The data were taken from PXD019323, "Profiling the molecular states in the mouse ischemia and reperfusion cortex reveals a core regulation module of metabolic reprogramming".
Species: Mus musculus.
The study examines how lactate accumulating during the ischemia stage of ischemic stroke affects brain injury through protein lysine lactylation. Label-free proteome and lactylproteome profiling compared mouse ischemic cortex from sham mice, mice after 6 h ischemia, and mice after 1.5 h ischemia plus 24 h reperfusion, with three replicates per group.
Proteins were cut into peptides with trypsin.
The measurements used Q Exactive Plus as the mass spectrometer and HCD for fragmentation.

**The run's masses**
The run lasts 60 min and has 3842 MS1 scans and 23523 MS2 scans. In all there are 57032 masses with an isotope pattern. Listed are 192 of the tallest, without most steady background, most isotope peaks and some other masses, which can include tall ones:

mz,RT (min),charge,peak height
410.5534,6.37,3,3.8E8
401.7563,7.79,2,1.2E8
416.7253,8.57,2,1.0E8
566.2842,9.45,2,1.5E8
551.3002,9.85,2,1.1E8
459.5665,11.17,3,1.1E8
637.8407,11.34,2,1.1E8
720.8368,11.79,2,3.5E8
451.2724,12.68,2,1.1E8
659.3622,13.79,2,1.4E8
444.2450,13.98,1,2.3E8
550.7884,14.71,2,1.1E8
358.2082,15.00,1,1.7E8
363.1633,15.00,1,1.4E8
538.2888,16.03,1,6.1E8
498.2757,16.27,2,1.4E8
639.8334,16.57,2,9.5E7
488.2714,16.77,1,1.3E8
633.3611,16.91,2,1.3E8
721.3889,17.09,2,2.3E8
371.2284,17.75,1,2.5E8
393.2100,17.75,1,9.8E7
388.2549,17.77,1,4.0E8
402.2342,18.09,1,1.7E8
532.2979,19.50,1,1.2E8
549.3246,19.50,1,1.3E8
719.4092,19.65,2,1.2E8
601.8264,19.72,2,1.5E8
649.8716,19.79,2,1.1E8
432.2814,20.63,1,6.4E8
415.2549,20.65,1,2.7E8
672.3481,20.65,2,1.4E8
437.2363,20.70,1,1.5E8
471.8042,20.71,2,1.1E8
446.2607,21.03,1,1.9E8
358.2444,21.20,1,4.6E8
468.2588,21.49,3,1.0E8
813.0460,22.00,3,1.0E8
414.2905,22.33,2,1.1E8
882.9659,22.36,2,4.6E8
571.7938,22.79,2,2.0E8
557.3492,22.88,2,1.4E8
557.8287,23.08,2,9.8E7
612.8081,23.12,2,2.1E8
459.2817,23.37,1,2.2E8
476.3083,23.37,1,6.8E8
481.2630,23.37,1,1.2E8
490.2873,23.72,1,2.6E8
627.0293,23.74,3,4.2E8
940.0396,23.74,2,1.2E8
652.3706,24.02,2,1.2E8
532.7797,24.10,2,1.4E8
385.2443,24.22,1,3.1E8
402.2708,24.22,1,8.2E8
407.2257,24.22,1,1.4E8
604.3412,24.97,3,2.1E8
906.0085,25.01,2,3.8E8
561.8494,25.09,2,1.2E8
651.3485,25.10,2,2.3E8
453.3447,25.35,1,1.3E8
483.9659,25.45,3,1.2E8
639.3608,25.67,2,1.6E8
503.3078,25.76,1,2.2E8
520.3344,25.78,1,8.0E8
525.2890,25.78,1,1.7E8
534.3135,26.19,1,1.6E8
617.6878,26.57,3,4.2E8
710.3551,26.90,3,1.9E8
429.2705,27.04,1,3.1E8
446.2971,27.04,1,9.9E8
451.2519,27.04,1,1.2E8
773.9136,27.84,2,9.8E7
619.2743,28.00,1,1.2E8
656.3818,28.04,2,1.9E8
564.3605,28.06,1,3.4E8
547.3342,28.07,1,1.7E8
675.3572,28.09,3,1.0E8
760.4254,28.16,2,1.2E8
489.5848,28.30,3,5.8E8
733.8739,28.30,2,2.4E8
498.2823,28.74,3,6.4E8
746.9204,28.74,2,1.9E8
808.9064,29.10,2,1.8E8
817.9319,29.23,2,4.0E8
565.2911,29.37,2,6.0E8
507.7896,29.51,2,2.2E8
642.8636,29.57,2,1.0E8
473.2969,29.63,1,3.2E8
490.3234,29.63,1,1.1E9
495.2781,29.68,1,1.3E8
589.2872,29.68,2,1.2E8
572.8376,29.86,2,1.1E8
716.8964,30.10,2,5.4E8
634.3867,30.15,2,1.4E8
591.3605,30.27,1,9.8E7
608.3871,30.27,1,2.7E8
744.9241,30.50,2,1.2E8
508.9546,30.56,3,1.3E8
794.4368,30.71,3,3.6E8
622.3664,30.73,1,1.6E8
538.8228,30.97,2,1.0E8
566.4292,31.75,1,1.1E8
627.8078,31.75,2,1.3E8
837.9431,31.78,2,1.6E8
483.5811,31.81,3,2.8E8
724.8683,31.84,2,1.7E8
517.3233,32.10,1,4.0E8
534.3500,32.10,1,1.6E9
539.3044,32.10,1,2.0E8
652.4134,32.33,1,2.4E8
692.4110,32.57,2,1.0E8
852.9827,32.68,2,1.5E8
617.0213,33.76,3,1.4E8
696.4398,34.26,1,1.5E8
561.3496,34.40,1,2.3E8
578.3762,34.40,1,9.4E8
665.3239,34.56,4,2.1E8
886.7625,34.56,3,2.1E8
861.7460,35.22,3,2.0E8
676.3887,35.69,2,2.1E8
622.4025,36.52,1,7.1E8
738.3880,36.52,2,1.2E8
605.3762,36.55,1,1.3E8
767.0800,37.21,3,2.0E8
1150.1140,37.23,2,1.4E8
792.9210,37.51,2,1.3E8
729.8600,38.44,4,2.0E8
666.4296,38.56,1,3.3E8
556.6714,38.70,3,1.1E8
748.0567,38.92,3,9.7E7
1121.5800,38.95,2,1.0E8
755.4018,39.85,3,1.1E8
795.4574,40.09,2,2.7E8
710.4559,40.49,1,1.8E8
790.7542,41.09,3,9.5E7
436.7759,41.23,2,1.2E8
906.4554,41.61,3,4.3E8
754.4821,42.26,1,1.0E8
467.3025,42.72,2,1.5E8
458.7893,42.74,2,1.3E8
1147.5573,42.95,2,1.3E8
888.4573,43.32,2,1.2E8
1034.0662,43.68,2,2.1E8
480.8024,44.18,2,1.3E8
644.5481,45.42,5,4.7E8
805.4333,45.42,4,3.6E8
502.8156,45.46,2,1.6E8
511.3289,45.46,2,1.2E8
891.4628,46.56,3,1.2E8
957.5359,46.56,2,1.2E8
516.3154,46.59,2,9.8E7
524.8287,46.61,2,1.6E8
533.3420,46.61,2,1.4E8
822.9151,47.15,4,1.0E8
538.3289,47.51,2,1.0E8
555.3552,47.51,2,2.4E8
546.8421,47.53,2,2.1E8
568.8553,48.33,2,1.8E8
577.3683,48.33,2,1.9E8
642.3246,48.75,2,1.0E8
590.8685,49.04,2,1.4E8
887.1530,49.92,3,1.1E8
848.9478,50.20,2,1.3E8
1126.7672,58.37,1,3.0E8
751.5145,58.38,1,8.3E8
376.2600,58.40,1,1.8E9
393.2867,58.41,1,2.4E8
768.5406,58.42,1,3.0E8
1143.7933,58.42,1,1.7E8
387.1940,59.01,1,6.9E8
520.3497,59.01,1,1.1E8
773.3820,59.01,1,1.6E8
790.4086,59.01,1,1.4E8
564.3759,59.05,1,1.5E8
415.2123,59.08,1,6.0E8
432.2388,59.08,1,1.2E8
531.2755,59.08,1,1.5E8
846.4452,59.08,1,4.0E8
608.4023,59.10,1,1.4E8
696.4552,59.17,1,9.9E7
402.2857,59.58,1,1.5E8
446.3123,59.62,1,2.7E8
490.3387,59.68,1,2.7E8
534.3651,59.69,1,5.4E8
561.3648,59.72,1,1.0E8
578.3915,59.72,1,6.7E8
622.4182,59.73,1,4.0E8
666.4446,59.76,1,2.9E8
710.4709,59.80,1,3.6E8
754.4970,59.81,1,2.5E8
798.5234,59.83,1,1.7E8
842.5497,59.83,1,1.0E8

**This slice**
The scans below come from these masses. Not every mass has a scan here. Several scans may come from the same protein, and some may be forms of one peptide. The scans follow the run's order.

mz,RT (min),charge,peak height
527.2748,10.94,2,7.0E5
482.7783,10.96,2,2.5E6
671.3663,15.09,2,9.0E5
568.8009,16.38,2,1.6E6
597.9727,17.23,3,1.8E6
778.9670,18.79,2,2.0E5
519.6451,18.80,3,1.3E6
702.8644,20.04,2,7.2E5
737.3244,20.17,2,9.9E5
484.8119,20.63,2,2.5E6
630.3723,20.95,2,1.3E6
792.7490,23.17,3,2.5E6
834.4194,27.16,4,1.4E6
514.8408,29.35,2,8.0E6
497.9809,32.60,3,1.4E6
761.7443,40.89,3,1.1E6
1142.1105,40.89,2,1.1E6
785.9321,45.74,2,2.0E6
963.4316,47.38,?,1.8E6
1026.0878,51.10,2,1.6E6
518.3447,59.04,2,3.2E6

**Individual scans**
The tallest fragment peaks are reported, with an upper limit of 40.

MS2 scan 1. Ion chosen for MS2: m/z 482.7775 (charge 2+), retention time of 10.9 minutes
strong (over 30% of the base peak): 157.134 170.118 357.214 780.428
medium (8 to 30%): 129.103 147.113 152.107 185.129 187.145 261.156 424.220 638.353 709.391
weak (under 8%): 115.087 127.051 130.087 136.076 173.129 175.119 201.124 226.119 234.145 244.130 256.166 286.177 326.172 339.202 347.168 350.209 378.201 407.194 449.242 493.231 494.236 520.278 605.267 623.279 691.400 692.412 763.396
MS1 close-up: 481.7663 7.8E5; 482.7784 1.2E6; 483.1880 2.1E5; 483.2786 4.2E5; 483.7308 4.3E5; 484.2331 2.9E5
Top candidate: AIAAK[hydroxyisobutyryl]YNK (90%)
Source protein: Aldo-keto reductase family 1 member B1 (Akr1b1, P45376)
Peaks accounted for:
y1: 147.113
y2: 261.156
y3: 424.220
y4: 638.353
y5: 709.391
y6: 780.428
b2: 185.129
b3: 256.166
y1-H2O: 129.103
y1-NH3: 130.087
y2-NH3: 244.130
y3-NH3: 407.194
y6-NH3: 763.396
a2: 157.134
internal AK[hydroxyisobutyryl]: 286.177
internal K[hydroxyisobutyryl]Y-CO: 350.209
internal AAK[hydroxyisobutyryl]: 357.214
internal K[hydroxyisobutyryl]Y: 378.201
internal AK[hydroxyisobutyryl]Y: 449.242
internal AAK[hydroxyisobutyryl]Y: 520.278
immonium Y: 136.076

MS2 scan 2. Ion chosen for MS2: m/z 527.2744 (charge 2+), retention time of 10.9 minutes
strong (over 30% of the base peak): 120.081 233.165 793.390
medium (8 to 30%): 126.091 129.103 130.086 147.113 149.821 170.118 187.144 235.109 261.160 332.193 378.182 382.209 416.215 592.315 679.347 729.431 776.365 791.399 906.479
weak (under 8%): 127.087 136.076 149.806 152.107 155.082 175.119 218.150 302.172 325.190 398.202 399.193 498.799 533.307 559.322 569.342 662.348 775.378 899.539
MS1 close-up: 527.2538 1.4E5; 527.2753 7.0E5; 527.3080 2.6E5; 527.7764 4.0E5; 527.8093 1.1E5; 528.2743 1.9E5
Top candidate: FINSK[hydroxyisobutyryl]C[Carbamidomethyl]AK (90%)
Source protein: N-alpha-acetyltransferase 15, NatA auxiliary subunit (Naa15, Q80UM3) (or a close relative)
Peaks accounted for:
y1: 147.113
y2: 218.150
y3: 378.182
y4: 592.315
y5: 679.347
y6: 793.390
y7: 906.479
b2: 261.160
y1-H2O: 129.103
y1-NH3: 130.086
y6-H2O: 775.378
y6-NH3: 776.365
a2: 233.165
internal SK[hydroxyisobutyryl]: 302.172
internal NSK[hydroxyisobutyryl]-H2O: 398.202
internal NSK[hydroxyisobutyryl]: 416.215
immonium F: 120.081

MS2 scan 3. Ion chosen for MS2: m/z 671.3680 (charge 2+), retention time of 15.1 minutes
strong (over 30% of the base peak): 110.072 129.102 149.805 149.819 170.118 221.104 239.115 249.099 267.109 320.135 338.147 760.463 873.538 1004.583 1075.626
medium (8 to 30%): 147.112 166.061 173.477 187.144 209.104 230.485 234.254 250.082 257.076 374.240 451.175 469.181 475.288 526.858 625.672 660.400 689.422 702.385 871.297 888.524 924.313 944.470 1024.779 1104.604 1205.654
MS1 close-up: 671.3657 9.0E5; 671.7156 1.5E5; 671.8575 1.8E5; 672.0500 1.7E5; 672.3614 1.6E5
Top candidate: EHAMLAK[hydroxyisobutyryl]TAGVK (90%)
Source protein: Eukaryotic peptide chain release factor GTP-binding subunit ERF3A (Gspt1, Q8R050) (or a close relative)
Peaks accounted for:
y1: 147.112
y4: 374.240
y5: 475.288
y6: 689.422
y7: 760.463
y8: 873.538
y9: 1004.583
y10: 1075.626
b2: 267.109
b3: 338.147
b4: 469.181
y1-H2O: 129.102
b2-H2O: 249.099
b3-H2O: 320.135
b4-H2O: 451.175
a2: 239.115
internal HA: 209.104
immonium H: 110.072

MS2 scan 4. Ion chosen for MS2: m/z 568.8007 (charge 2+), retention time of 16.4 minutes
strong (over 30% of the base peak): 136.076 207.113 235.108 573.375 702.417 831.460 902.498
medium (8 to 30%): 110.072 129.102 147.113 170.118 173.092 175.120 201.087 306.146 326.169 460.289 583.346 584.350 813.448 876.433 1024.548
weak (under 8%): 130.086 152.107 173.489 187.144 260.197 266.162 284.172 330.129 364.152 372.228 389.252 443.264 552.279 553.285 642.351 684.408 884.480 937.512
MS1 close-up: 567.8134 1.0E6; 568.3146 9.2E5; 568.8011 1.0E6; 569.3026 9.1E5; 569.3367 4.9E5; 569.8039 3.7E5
Top candidate: AYAEELAK[hydroxyisobutyryl]R (90%)
Source protein: Very-long-chain 3-oxoacyl-CoA reductase (Hsd17b12, O70503)
Peaks accounted for:
y1: 175.120
y2: 389.252
y3: 460.289
y4: 573.375
y5: 702.417
y6: 831.460
y7: 902.498
b2: 235.108
b3: 306.146
y2-NH3: 372.228
y3-NH3: 443.264
y5-H2O: 684.408
y6-H2O: 813.448
y7-H2O: 884.480
a2: 207.113
internal AE-CO: 173.092
internal AE: 201.087
internal AEE: 330.129
internal YAE: 364.152
immonium Y: 136.076

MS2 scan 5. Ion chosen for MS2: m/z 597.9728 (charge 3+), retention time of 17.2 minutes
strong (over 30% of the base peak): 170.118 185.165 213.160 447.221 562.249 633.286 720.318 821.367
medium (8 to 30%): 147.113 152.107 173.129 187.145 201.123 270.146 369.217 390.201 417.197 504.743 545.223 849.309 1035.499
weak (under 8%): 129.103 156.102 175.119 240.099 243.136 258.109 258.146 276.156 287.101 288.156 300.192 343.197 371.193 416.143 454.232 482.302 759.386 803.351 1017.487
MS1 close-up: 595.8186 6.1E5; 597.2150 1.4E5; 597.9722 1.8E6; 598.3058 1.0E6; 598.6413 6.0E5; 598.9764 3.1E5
Top candidate: VISSIEQK[hydroxyisobutyryl]TSADGNEK (90%)
Source protein: 14-3-3 protein gamma (Ywhag, P61982)
Peaks accounted for:
y1: 147.113
y2: 276.156
y3: 390.201
y4: 447.221
y5: 562.249
y6: 633.286
y7: 720.318
y8: 821.367
y9: 1035.499
b2: 213.160
b3: 300.192
y1-H2O: 129.103
y2-H2O: 258.146
y5-NH3: 545.223
y8-H2O: 803.351
y9-H2O: 1017.487
b4-H2O: 369.217
b5-H2O: 482.302
a2: 185.165
internal IS-CO: 173.129
internal IS: 201.123
internal EQ-H2O: 240.099
internal IE: 243.136
internal EQ: 258.109
internal ISS-H2O: 270.146
internal DGN: 287.101
internal ISS: 288.156
internal QK[hydroxyisobutyryl]: 343.197
internal IEQ: 371.193
internal DGNE: 416.143
internal SSIE: 417.197

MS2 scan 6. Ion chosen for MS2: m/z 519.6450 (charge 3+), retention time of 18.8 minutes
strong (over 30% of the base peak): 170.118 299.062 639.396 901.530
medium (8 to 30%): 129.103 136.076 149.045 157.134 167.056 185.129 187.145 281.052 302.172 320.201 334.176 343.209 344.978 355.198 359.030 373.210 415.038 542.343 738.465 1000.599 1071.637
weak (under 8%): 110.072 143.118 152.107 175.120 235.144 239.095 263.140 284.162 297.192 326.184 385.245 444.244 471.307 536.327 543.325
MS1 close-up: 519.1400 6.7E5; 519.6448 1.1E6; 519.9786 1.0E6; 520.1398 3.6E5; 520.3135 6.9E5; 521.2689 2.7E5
Top candidate: IASK[hydroxyisobutyryl]AVYVPAKPAR (90%)
Source protein: SH3 and multiple ankyrin repeat domains protein 2 (Shank2, Q80Z38)
Peaks accounted for:
y1: 175.120
y3: 343.209
y4: 471.307
y5: 542.343
y6: 639.396
y6^2: 320.201
y7: 738.465
y8: 901.530
y9: 1000.599
y10: 1071.637
y10^2: 536.327
b2: 185.129
y3-NH3: 326.184
a2: 157.134
internal VY-CO: 235.144
internal VY: 263.140
internal SK[hydroxyisobutyryl]-H2O: 284.162
internal PAK: 297.192
internal SK[hydroxyisobutyryl]: 302.172
internal AVY: 334.176
internal ASK[hydroxyisobutyryl]-H2O: 355.198
internal ASK[hydroxyisobutyryl]: 373.210
internal K[hydroxyisobutyryl]AV: 385.245
internal ASK[hydroxyisobutyryl]A: 444.244
immonium Y: 136.076

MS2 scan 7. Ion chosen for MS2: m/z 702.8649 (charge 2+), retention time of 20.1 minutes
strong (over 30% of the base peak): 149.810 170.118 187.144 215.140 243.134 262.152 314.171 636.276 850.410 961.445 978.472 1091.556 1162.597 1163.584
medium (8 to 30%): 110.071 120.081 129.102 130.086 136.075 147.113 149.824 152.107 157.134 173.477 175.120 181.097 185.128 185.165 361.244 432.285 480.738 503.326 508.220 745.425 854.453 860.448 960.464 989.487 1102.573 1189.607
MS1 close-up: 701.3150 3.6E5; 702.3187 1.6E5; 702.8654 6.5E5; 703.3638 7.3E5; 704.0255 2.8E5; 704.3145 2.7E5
Top candidate: LEALQK[hydroxyisobutyryl]QMDSR (90%)
Source protein: Kinesin-like protein KIF1A (Kif1a, P33173)
Peaks accounted for:
y1: 175.120
y2: 262.152
y4: 508.220
y5: 636.276
y6: 850.410
y7: 978.472
y8: 1091.556
y9: 1162.597
b2: 243.134
b3: 314.171
y7-H2O: 960.464
y7-NH3: 961.445
y7-H2O^2: 480.738
a2: 215.140
internal AL-CO: 157.134
internal AL: 185.128

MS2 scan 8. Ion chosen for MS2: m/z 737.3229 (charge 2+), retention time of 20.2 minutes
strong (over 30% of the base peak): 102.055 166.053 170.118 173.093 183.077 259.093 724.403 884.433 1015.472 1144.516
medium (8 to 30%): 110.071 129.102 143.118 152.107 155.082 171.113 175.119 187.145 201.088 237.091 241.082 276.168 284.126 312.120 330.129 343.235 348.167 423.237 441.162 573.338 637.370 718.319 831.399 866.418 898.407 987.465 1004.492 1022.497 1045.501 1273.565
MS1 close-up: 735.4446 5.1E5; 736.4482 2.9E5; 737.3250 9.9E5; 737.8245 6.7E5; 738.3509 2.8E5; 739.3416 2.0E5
Top candidate: EAEEMC[Carbamidomethyl]SK[hydroxyisobutyryl]FTR (90%)
Source protein: N-alpha-acetyltransferase 15, NatA auxiliary subunit (Naa15, Q80UM3)
Peaks accounted for:
y1: 175.119
y2: 276.168
y3: 423.237
y4: 637.370
y5: 724.403
y6: 884.433
y7: 1015.472
y8: 1144.516
y9: 1273.565
b2: 201.088
b3: 330.129
y6-H2O: 866.418
b2-H2O: 183.077
b3-H2O: 312.120
b4-H2O: 441.162
a1: 102.055
a2: 173.093
internal EE-H2O: 241.082
internal EE: 259.093

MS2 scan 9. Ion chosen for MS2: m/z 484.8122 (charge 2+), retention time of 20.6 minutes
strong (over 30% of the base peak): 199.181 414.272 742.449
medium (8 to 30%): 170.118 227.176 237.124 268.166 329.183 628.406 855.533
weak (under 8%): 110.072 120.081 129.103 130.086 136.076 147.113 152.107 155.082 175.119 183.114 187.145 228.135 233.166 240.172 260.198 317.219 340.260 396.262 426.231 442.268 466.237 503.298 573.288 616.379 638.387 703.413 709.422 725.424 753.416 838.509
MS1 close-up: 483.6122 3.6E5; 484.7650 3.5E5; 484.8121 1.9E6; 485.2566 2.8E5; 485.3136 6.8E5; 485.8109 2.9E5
Top candidate: ILNK[hydroxyisobutyryl]PGLK (75%); alternatively LLNK[hydroxyisobutyryl]PGLK (15%)
I/L variants: identical fragment masses.
Source protein: Aldo-keto reductase family 1 member B1 (Akr1b1, P45376) (or a close relative)
Peaks accounted for (first sequence):
y1: 147.113
y2: 260.198
y3: 317.219
y4: 414.272
y5: 628.406
y6: 742.449
y7: 855.533
b2: 227.176
b6: 709.422
y1-H2O: 129.103
y1-NH3: 130.086
y4-H2O: 396.262
y6-NH3: 725.424
y7-NH3: 838.509
a2: 199.181
internal PG: 155.082
internal LN: 228.135
internal PGL: 268.166
internal NK[hydroxyisobutyryl]: 329.183
internal LNK[hydroxyisobutyryl]: 442.268

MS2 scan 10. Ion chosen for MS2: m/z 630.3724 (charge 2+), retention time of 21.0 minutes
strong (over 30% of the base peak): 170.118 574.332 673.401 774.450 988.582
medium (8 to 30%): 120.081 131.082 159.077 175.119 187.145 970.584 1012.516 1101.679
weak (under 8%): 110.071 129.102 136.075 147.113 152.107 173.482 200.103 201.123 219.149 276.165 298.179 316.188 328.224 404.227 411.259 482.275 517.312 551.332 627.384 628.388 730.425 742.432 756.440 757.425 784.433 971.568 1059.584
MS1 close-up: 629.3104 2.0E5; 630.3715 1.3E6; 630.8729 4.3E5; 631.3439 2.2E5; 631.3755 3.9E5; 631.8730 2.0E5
Top candidate: SAIK[hydroxyisobutyryl]TVGLQTR (90%)
Source protein: Very-long-chain 3-oxoacyl-CoA reductase (Hsd17b12, O70503)
Peaks accounted for:
y1: 175.119
y2: 276.165
y3: 404.227
y4: 517.312
y5: 574.332
y6: 673.401
y7: 774.450
y8: 988.582
y9^2: 551.332
b2: 159.077
y7-H2O: 756.440
y7-NH3: 757.425
a2: 131.082
internal TV: 201.123
internal K[hydroxyisobutyryl]T-H2O: 298.179
internal K[hydroxyisobutyryl]T: 316.188
internal IK[hydroxyisobutyryl]: 328.224

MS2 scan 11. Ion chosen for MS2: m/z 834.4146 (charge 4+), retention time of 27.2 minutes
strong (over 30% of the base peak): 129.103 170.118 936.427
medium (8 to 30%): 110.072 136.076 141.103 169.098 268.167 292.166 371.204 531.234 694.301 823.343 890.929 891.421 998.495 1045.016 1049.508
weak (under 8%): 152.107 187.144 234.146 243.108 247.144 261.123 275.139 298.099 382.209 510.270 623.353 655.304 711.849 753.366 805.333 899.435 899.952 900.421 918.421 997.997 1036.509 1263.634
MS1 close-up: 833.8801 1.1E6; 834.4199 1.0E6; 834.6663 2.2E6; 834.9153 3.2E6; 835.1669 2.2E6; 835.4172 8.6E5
Top candidate: YKPAVNQIEC[Carbamidomethyl]HPYLTQEK[hydroxyisobutyryl]LIEYC[Carbamidomethyl]HSK (40%)
Source protein: Aldo-keto reductase family 1 member B1 (Akr1b1, P45376), if the peptide is right
Peaks accounted for:
y2: 234.146
y3: 371.204
y4: 531.234
y5: 694.301
y6: 823.343
y7: 936.427
y8: 1049.508
y9: 1263.634
y15^2: 997.997
b2: 292.166
b17^2: 1036.509
y1-H2O: 129.103
y6-H2O: 805.333
y7-H2O: 918.421
b2-NH3: 275.139
b15-NH3^2: 899.435
internal PA-CO: 141.103
internal PA: 169.098
internal NQ: 243.108
internal PY: 261.123
internal PAV: 268.167
internal C[Carbamidomethyl]H: 298.099
internal PAVN: 382.209
internal PAVNQ: 510.270
internal PAVNQI: 623.353
immonium H: 110.072
immonium Y: 136.076
y15^2 13C: 998.495

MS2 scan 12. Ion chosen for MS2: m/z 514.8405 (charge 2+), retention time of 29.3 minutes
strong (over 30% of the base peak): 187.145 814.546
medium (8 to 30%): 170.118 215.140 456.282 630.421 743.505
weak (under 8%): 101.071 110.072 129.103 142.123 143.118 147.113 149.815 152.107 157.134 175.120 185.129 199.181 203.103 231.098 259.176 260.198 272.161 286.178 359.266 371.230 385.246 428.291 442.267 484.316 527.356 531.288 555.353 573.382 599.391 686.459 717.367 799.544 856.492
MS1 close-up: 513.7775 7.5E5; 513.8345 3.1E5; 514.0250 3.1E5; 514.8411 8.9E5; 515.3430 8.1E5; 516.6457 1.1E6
Top candidate: TIAIGK[hydroxyisobutyryl]VLK (90%)
Source protein: Eukaryotic peptide chain release factor GTP-binding subunit ERF3A (Gspt1, Q8R050) (or a close relative)
Peaks accounted for:
y1: 147.113
y2: 260.198
y3: 359.266
y5: 630.421
y6: 743.505
y7: 814.546
b2: 215.140
b3: 286.178
b5: 456.282
b7^2: 385.246
y1-H2O: 129.103
a2: 187.145
a5: 428.291
internal IA-CO: 157.134
internal IA: 185.129
internal GK[hydroxyisobutyryl]: 272.161
internal GK[hydroxyisobutyryl]V: 371.230
internal IGK[hydroxyisobutyryl]V: 484.316

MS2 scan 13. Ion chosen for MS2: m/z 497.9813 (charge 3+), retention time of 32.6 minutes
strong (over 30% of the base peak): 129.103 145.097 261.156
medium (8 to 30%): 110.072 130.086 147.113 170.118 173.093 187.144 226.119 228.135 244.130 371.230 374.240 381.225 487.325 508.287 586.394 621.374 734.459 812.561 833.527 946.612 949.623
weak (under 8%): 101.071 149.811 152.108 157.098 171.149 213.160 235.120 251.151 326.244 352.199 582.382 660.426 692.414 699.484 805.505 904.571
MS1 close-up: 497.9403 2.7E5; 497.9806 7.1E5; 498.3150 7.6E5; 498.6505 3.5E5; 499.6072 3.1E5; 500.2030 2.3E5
Top candidate: TAGVK[hydroxyisobutyryl]HLIVLINK (90%)
Source protein: Eukaryotic peptide chain release factor GTP-binding subunit ERF3A (Gspt1, Q8R050)
Peaks accounted for:
y1: 147.113
y2: 261.156
y3: 374.240
y4: 487.325
y5: 586.394
y6: 699.484
y7: 812.561
y8: 949.623
y9^2: 582.382
y11^2: 660.426
b2: 173.093
y1-H2O: 129.103
y1-NH3: 130.086
y2-NH3: 244.130
a2: 145.097
internal GV: 157.098
internal IV: 213.160
internal IN: 228.135
internal HL: 251.151
internal LIV: 326.244
internal K[hydroxyisobutyryl]H: 352.199
internal GVK[hydroxyisobutyryl]: 371.230
internal GVK[hydroxyisobutyryl]H: 508.287
immonium H: 110.072

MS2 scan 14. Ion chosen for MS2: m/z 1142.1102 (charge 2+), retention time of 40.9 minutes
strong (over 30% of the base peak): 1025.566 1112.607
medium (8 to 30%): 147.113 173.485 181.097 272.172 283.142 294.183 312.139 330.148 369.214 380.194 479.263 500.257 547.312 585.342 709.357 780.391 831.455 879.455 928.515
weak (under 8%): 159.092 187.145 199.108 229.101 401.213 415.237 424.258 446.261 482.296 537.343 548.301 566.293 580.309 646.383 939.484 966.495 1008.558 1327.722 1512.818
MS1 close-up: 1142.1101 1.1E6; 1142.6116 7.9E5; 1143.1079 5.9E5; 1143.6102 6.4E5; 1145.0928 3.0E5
Top candidate: MPTLGLGTWK[hydroxyisobutyryl]SPPGQVTEAVK (90%)
Source protein: Aldo-keto reductase family 1 member B1 (Akr1b1, P45376)
Peaks accounted for:
y1: 147.113
y4: 446.261
y5: 547.312
y6: 646.383
y8: 831.455
y9: 928.515
y10: 1025.566
y11: 1112.607
y13: 1512.818
b2: 229.101
b3: 330.148
b5: 500.257
b3-H2O: 312.139
b9-H2O: 939.484
internal PT-H2O: 181.097
internal PT: 199.108
internal PGQ: 283.142
internal PTLG: 369.214
internal PPGQ: 380.194
internal PPGQV: 479.263
internal PTLGL: 482.296
internal PPGQVT: 580.309
immonium W: 159.092

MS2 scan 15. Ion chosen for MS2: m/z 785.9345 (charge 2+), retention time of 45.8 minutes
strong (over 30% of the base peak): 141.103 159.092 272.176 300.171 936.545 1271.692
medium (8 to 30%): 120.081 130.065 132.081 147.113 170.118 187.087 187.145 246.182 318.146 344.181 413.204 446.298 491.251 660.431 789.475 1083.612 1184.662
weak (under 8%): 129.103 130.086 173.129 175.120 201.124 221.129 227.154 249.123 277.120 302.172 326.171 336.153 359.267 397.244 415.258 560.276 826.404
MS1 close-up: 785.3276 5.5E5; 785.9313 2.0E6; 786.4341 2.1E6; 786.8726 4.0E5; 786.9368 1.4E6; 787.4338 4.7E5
Top candidate: LWSTFFEK[hydroxyisobutyryl]SLVK (90%)
Source protein: a variant or close relative of Aldo-keto reductase family 1 member B1 (Akr1b1, P45376)
Peaks accounted for:
y1: 147.113
y2: 246.182
y3: 359.267
y4: 446.298
y5: 660.431
y6: 789.475
y7: 936.545
y8: 1083.612
y9: 1184.662
y10: 1271.692
b2: 300.171
y1-H2O: 129.103
y1-NH3: 130.086
a2: 272.176
internal SL-CO: 173.129
internal SL: 201.124
internal TF-CO: 221.129
internal TF: 249.123
internal FE: 277.120
internal K[hydroxyisobutyryl]S: 302.172
internal EK[hydroxyisobutyryl]-H2O: 326.171
internal EK[hydroxyisobutyryl]: 344.181
internal K[hydroxyisobutyryl]SL-H2O: 397.244
internal K[hydroxyisobutyryl]SL: 415.258
internal FEK[hydroxyisobutyryl]: 491.251
immonium F: 120.081
immonium W: 159.092

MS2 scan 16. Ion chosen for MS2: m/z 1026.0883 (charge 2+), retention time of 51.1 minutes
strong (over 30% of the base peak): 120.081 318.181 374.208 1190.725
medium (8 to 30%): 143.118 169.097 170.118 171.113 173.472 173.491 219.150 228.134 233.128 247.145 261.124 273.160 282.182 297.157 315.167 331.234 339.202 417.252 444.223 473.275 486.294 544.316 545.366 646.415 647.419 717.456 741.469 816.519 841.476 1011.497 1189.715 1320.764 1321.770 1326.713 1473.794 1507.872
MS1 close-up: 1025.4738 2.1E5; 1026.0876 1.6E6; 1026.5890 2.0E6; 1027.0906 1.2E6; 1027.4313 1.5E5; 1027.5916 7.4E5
Top candidate: GIFVQSVMPYLVATK[hydroxyisobutyryl]LAK (85%); alternatively GIFVQSVMPYLVATKLAK[hydroxyisobutyryl] (5%)
The doubt is over which residue is modified.
Source protein: Very-long-chain 3-oxoacyl-CoA reductase (Hsd17b12, O70503)
Peaks accounted for (first sequence):
y3: 331.234
y4: 545.366
y5: 646.415
y6: 717.456
y7: 816.519
y10: 1189.715
y11: 1320.764
b2: 171.113
b3: 318.181
b4: 417.252
a2: 143.118
internal FV-CO: 219.150
internal VQ: 228.134
internal PY-CO: 233.128
internal FV: 247.145
internal PY: 261.124
internal VQS-H2O: 297.157
internal VQS: 315.167
internal PYL: 374.208
internal PYLV: 473.275
internal VATK[hydroxyisobutyryl]: 486.294
internal PYLVA: 544.316
immonium F: 120.081

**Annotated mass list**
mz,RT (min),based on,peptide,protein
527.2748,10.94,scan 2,FINSK[hydroxyisobutyryl]C[Carbamidomethyl]AK,Naa15 (or a close relative)
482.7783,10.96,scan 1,AIAAK[hydroxyisobutyryl]YNK,Akr1b1
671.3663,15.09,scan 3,EHAMLAK[hydroxyisobutyryl]TAGVK,Gspt1 (or a close relative)
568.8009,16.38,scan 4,AYAEELAK[hydroxyisobutyryl]R,Hsd17b12
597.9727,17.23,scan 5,VISSIEQK[hydroxyisobutyryl]TSADGNEK,Ywhag
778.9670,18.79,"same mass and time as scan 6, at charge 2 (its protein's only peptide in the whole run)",IASK[hydroxyisobutyryl]AVYVPAKPAR,Shank2 (rests on one peptide)
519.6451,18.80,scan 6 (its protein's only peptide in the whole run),IASK[hydroxyisobutyryl]AVYVPAKPAR,Shank2 (rests on one peptide)
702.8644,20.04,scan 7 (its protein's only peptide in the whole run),LEALQK[hydroxyisobutyryl]QMDSR,Kif1a (rests on one peptide)
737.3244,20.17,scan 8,EAEEMC[Carbamidomethyl]SK[hydroxyisobutyryl]FTR,Naa15
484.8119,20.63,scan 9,ILNK[hydroxyisobutyryl]PGLK (I or L uncertain),Akr1b1 (or a close relative)
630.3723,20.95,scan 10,SAIK[hydroxyisobutyryl]TVGLQTR,Hsd17b12
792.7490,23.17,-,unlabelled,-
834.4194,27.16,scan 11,YKPAVNQIEC[Carbamidomethyl]HPYLTQEK[hydroxyisobutyryl]LIEYC[Carbamidomethyl]HSK (only a guess),"Akr1b1, if the peptide is right"
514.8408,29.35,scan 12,TIAIGK[hydroxyisobutyryl]VLK,Gspt1 (or a close relative)
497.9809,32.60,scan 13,TAGVK[hydroxyisobutyryl]HLIVLINK,Gspt1
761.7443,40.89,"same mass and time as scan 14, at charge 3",MPTLGLGTWK[hydroxyisobutyryl]SPPGQVTEAVK,Akr1b1
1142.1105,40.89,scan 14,MPTLGLGTWK[hydroxyisobutyryl]SPPGQVTEAVK,Akr1b1
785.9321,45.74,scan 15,LWSTFFEK[hydroxyisobutyryl]SLVK,a variant or close relative of Akr1b1
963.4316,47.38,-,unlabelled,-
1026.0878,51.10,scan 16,GIFVQSVMPYLVATK[hydroxyisobutyryl]LAK (site uncertain),Hsd17b12
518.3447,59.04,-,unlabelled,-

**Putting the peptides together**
- Scans 1, 9, 14 and 15: 4 peptides of Aldo-keto reductase family 1 member B1 (Akr1b1, P45376) or of its close relatives. Scan 11 may belong here too.
- Scans 2 and 8: 2 peptides of N-alpha-acetyltransferase 15, NatA auxiliary subunit (Naa15, Q80UM3). These scans cover residues 443-450 and 460-470 of its 865 residues. 1 of the peptides could also come from a close relative.
- Scans 3, 12 and 13: 3 peptides of Eukaryotic peptide chain release factor GTP-binding subunit ERF3A (Gspt1, Q8R050). These scans cover residues 339-358 and 622-630 of its 636 residues. 2 of the peptides could also come from a close relative.
- Scans 4, 10 and 16: 3 peptides of Very-long-chain 3-oxoacyl-CoA reductase (Hsd17b12, O70503). These scans cover residues 65-73, 224-241 and 258-268 of its 312 residues.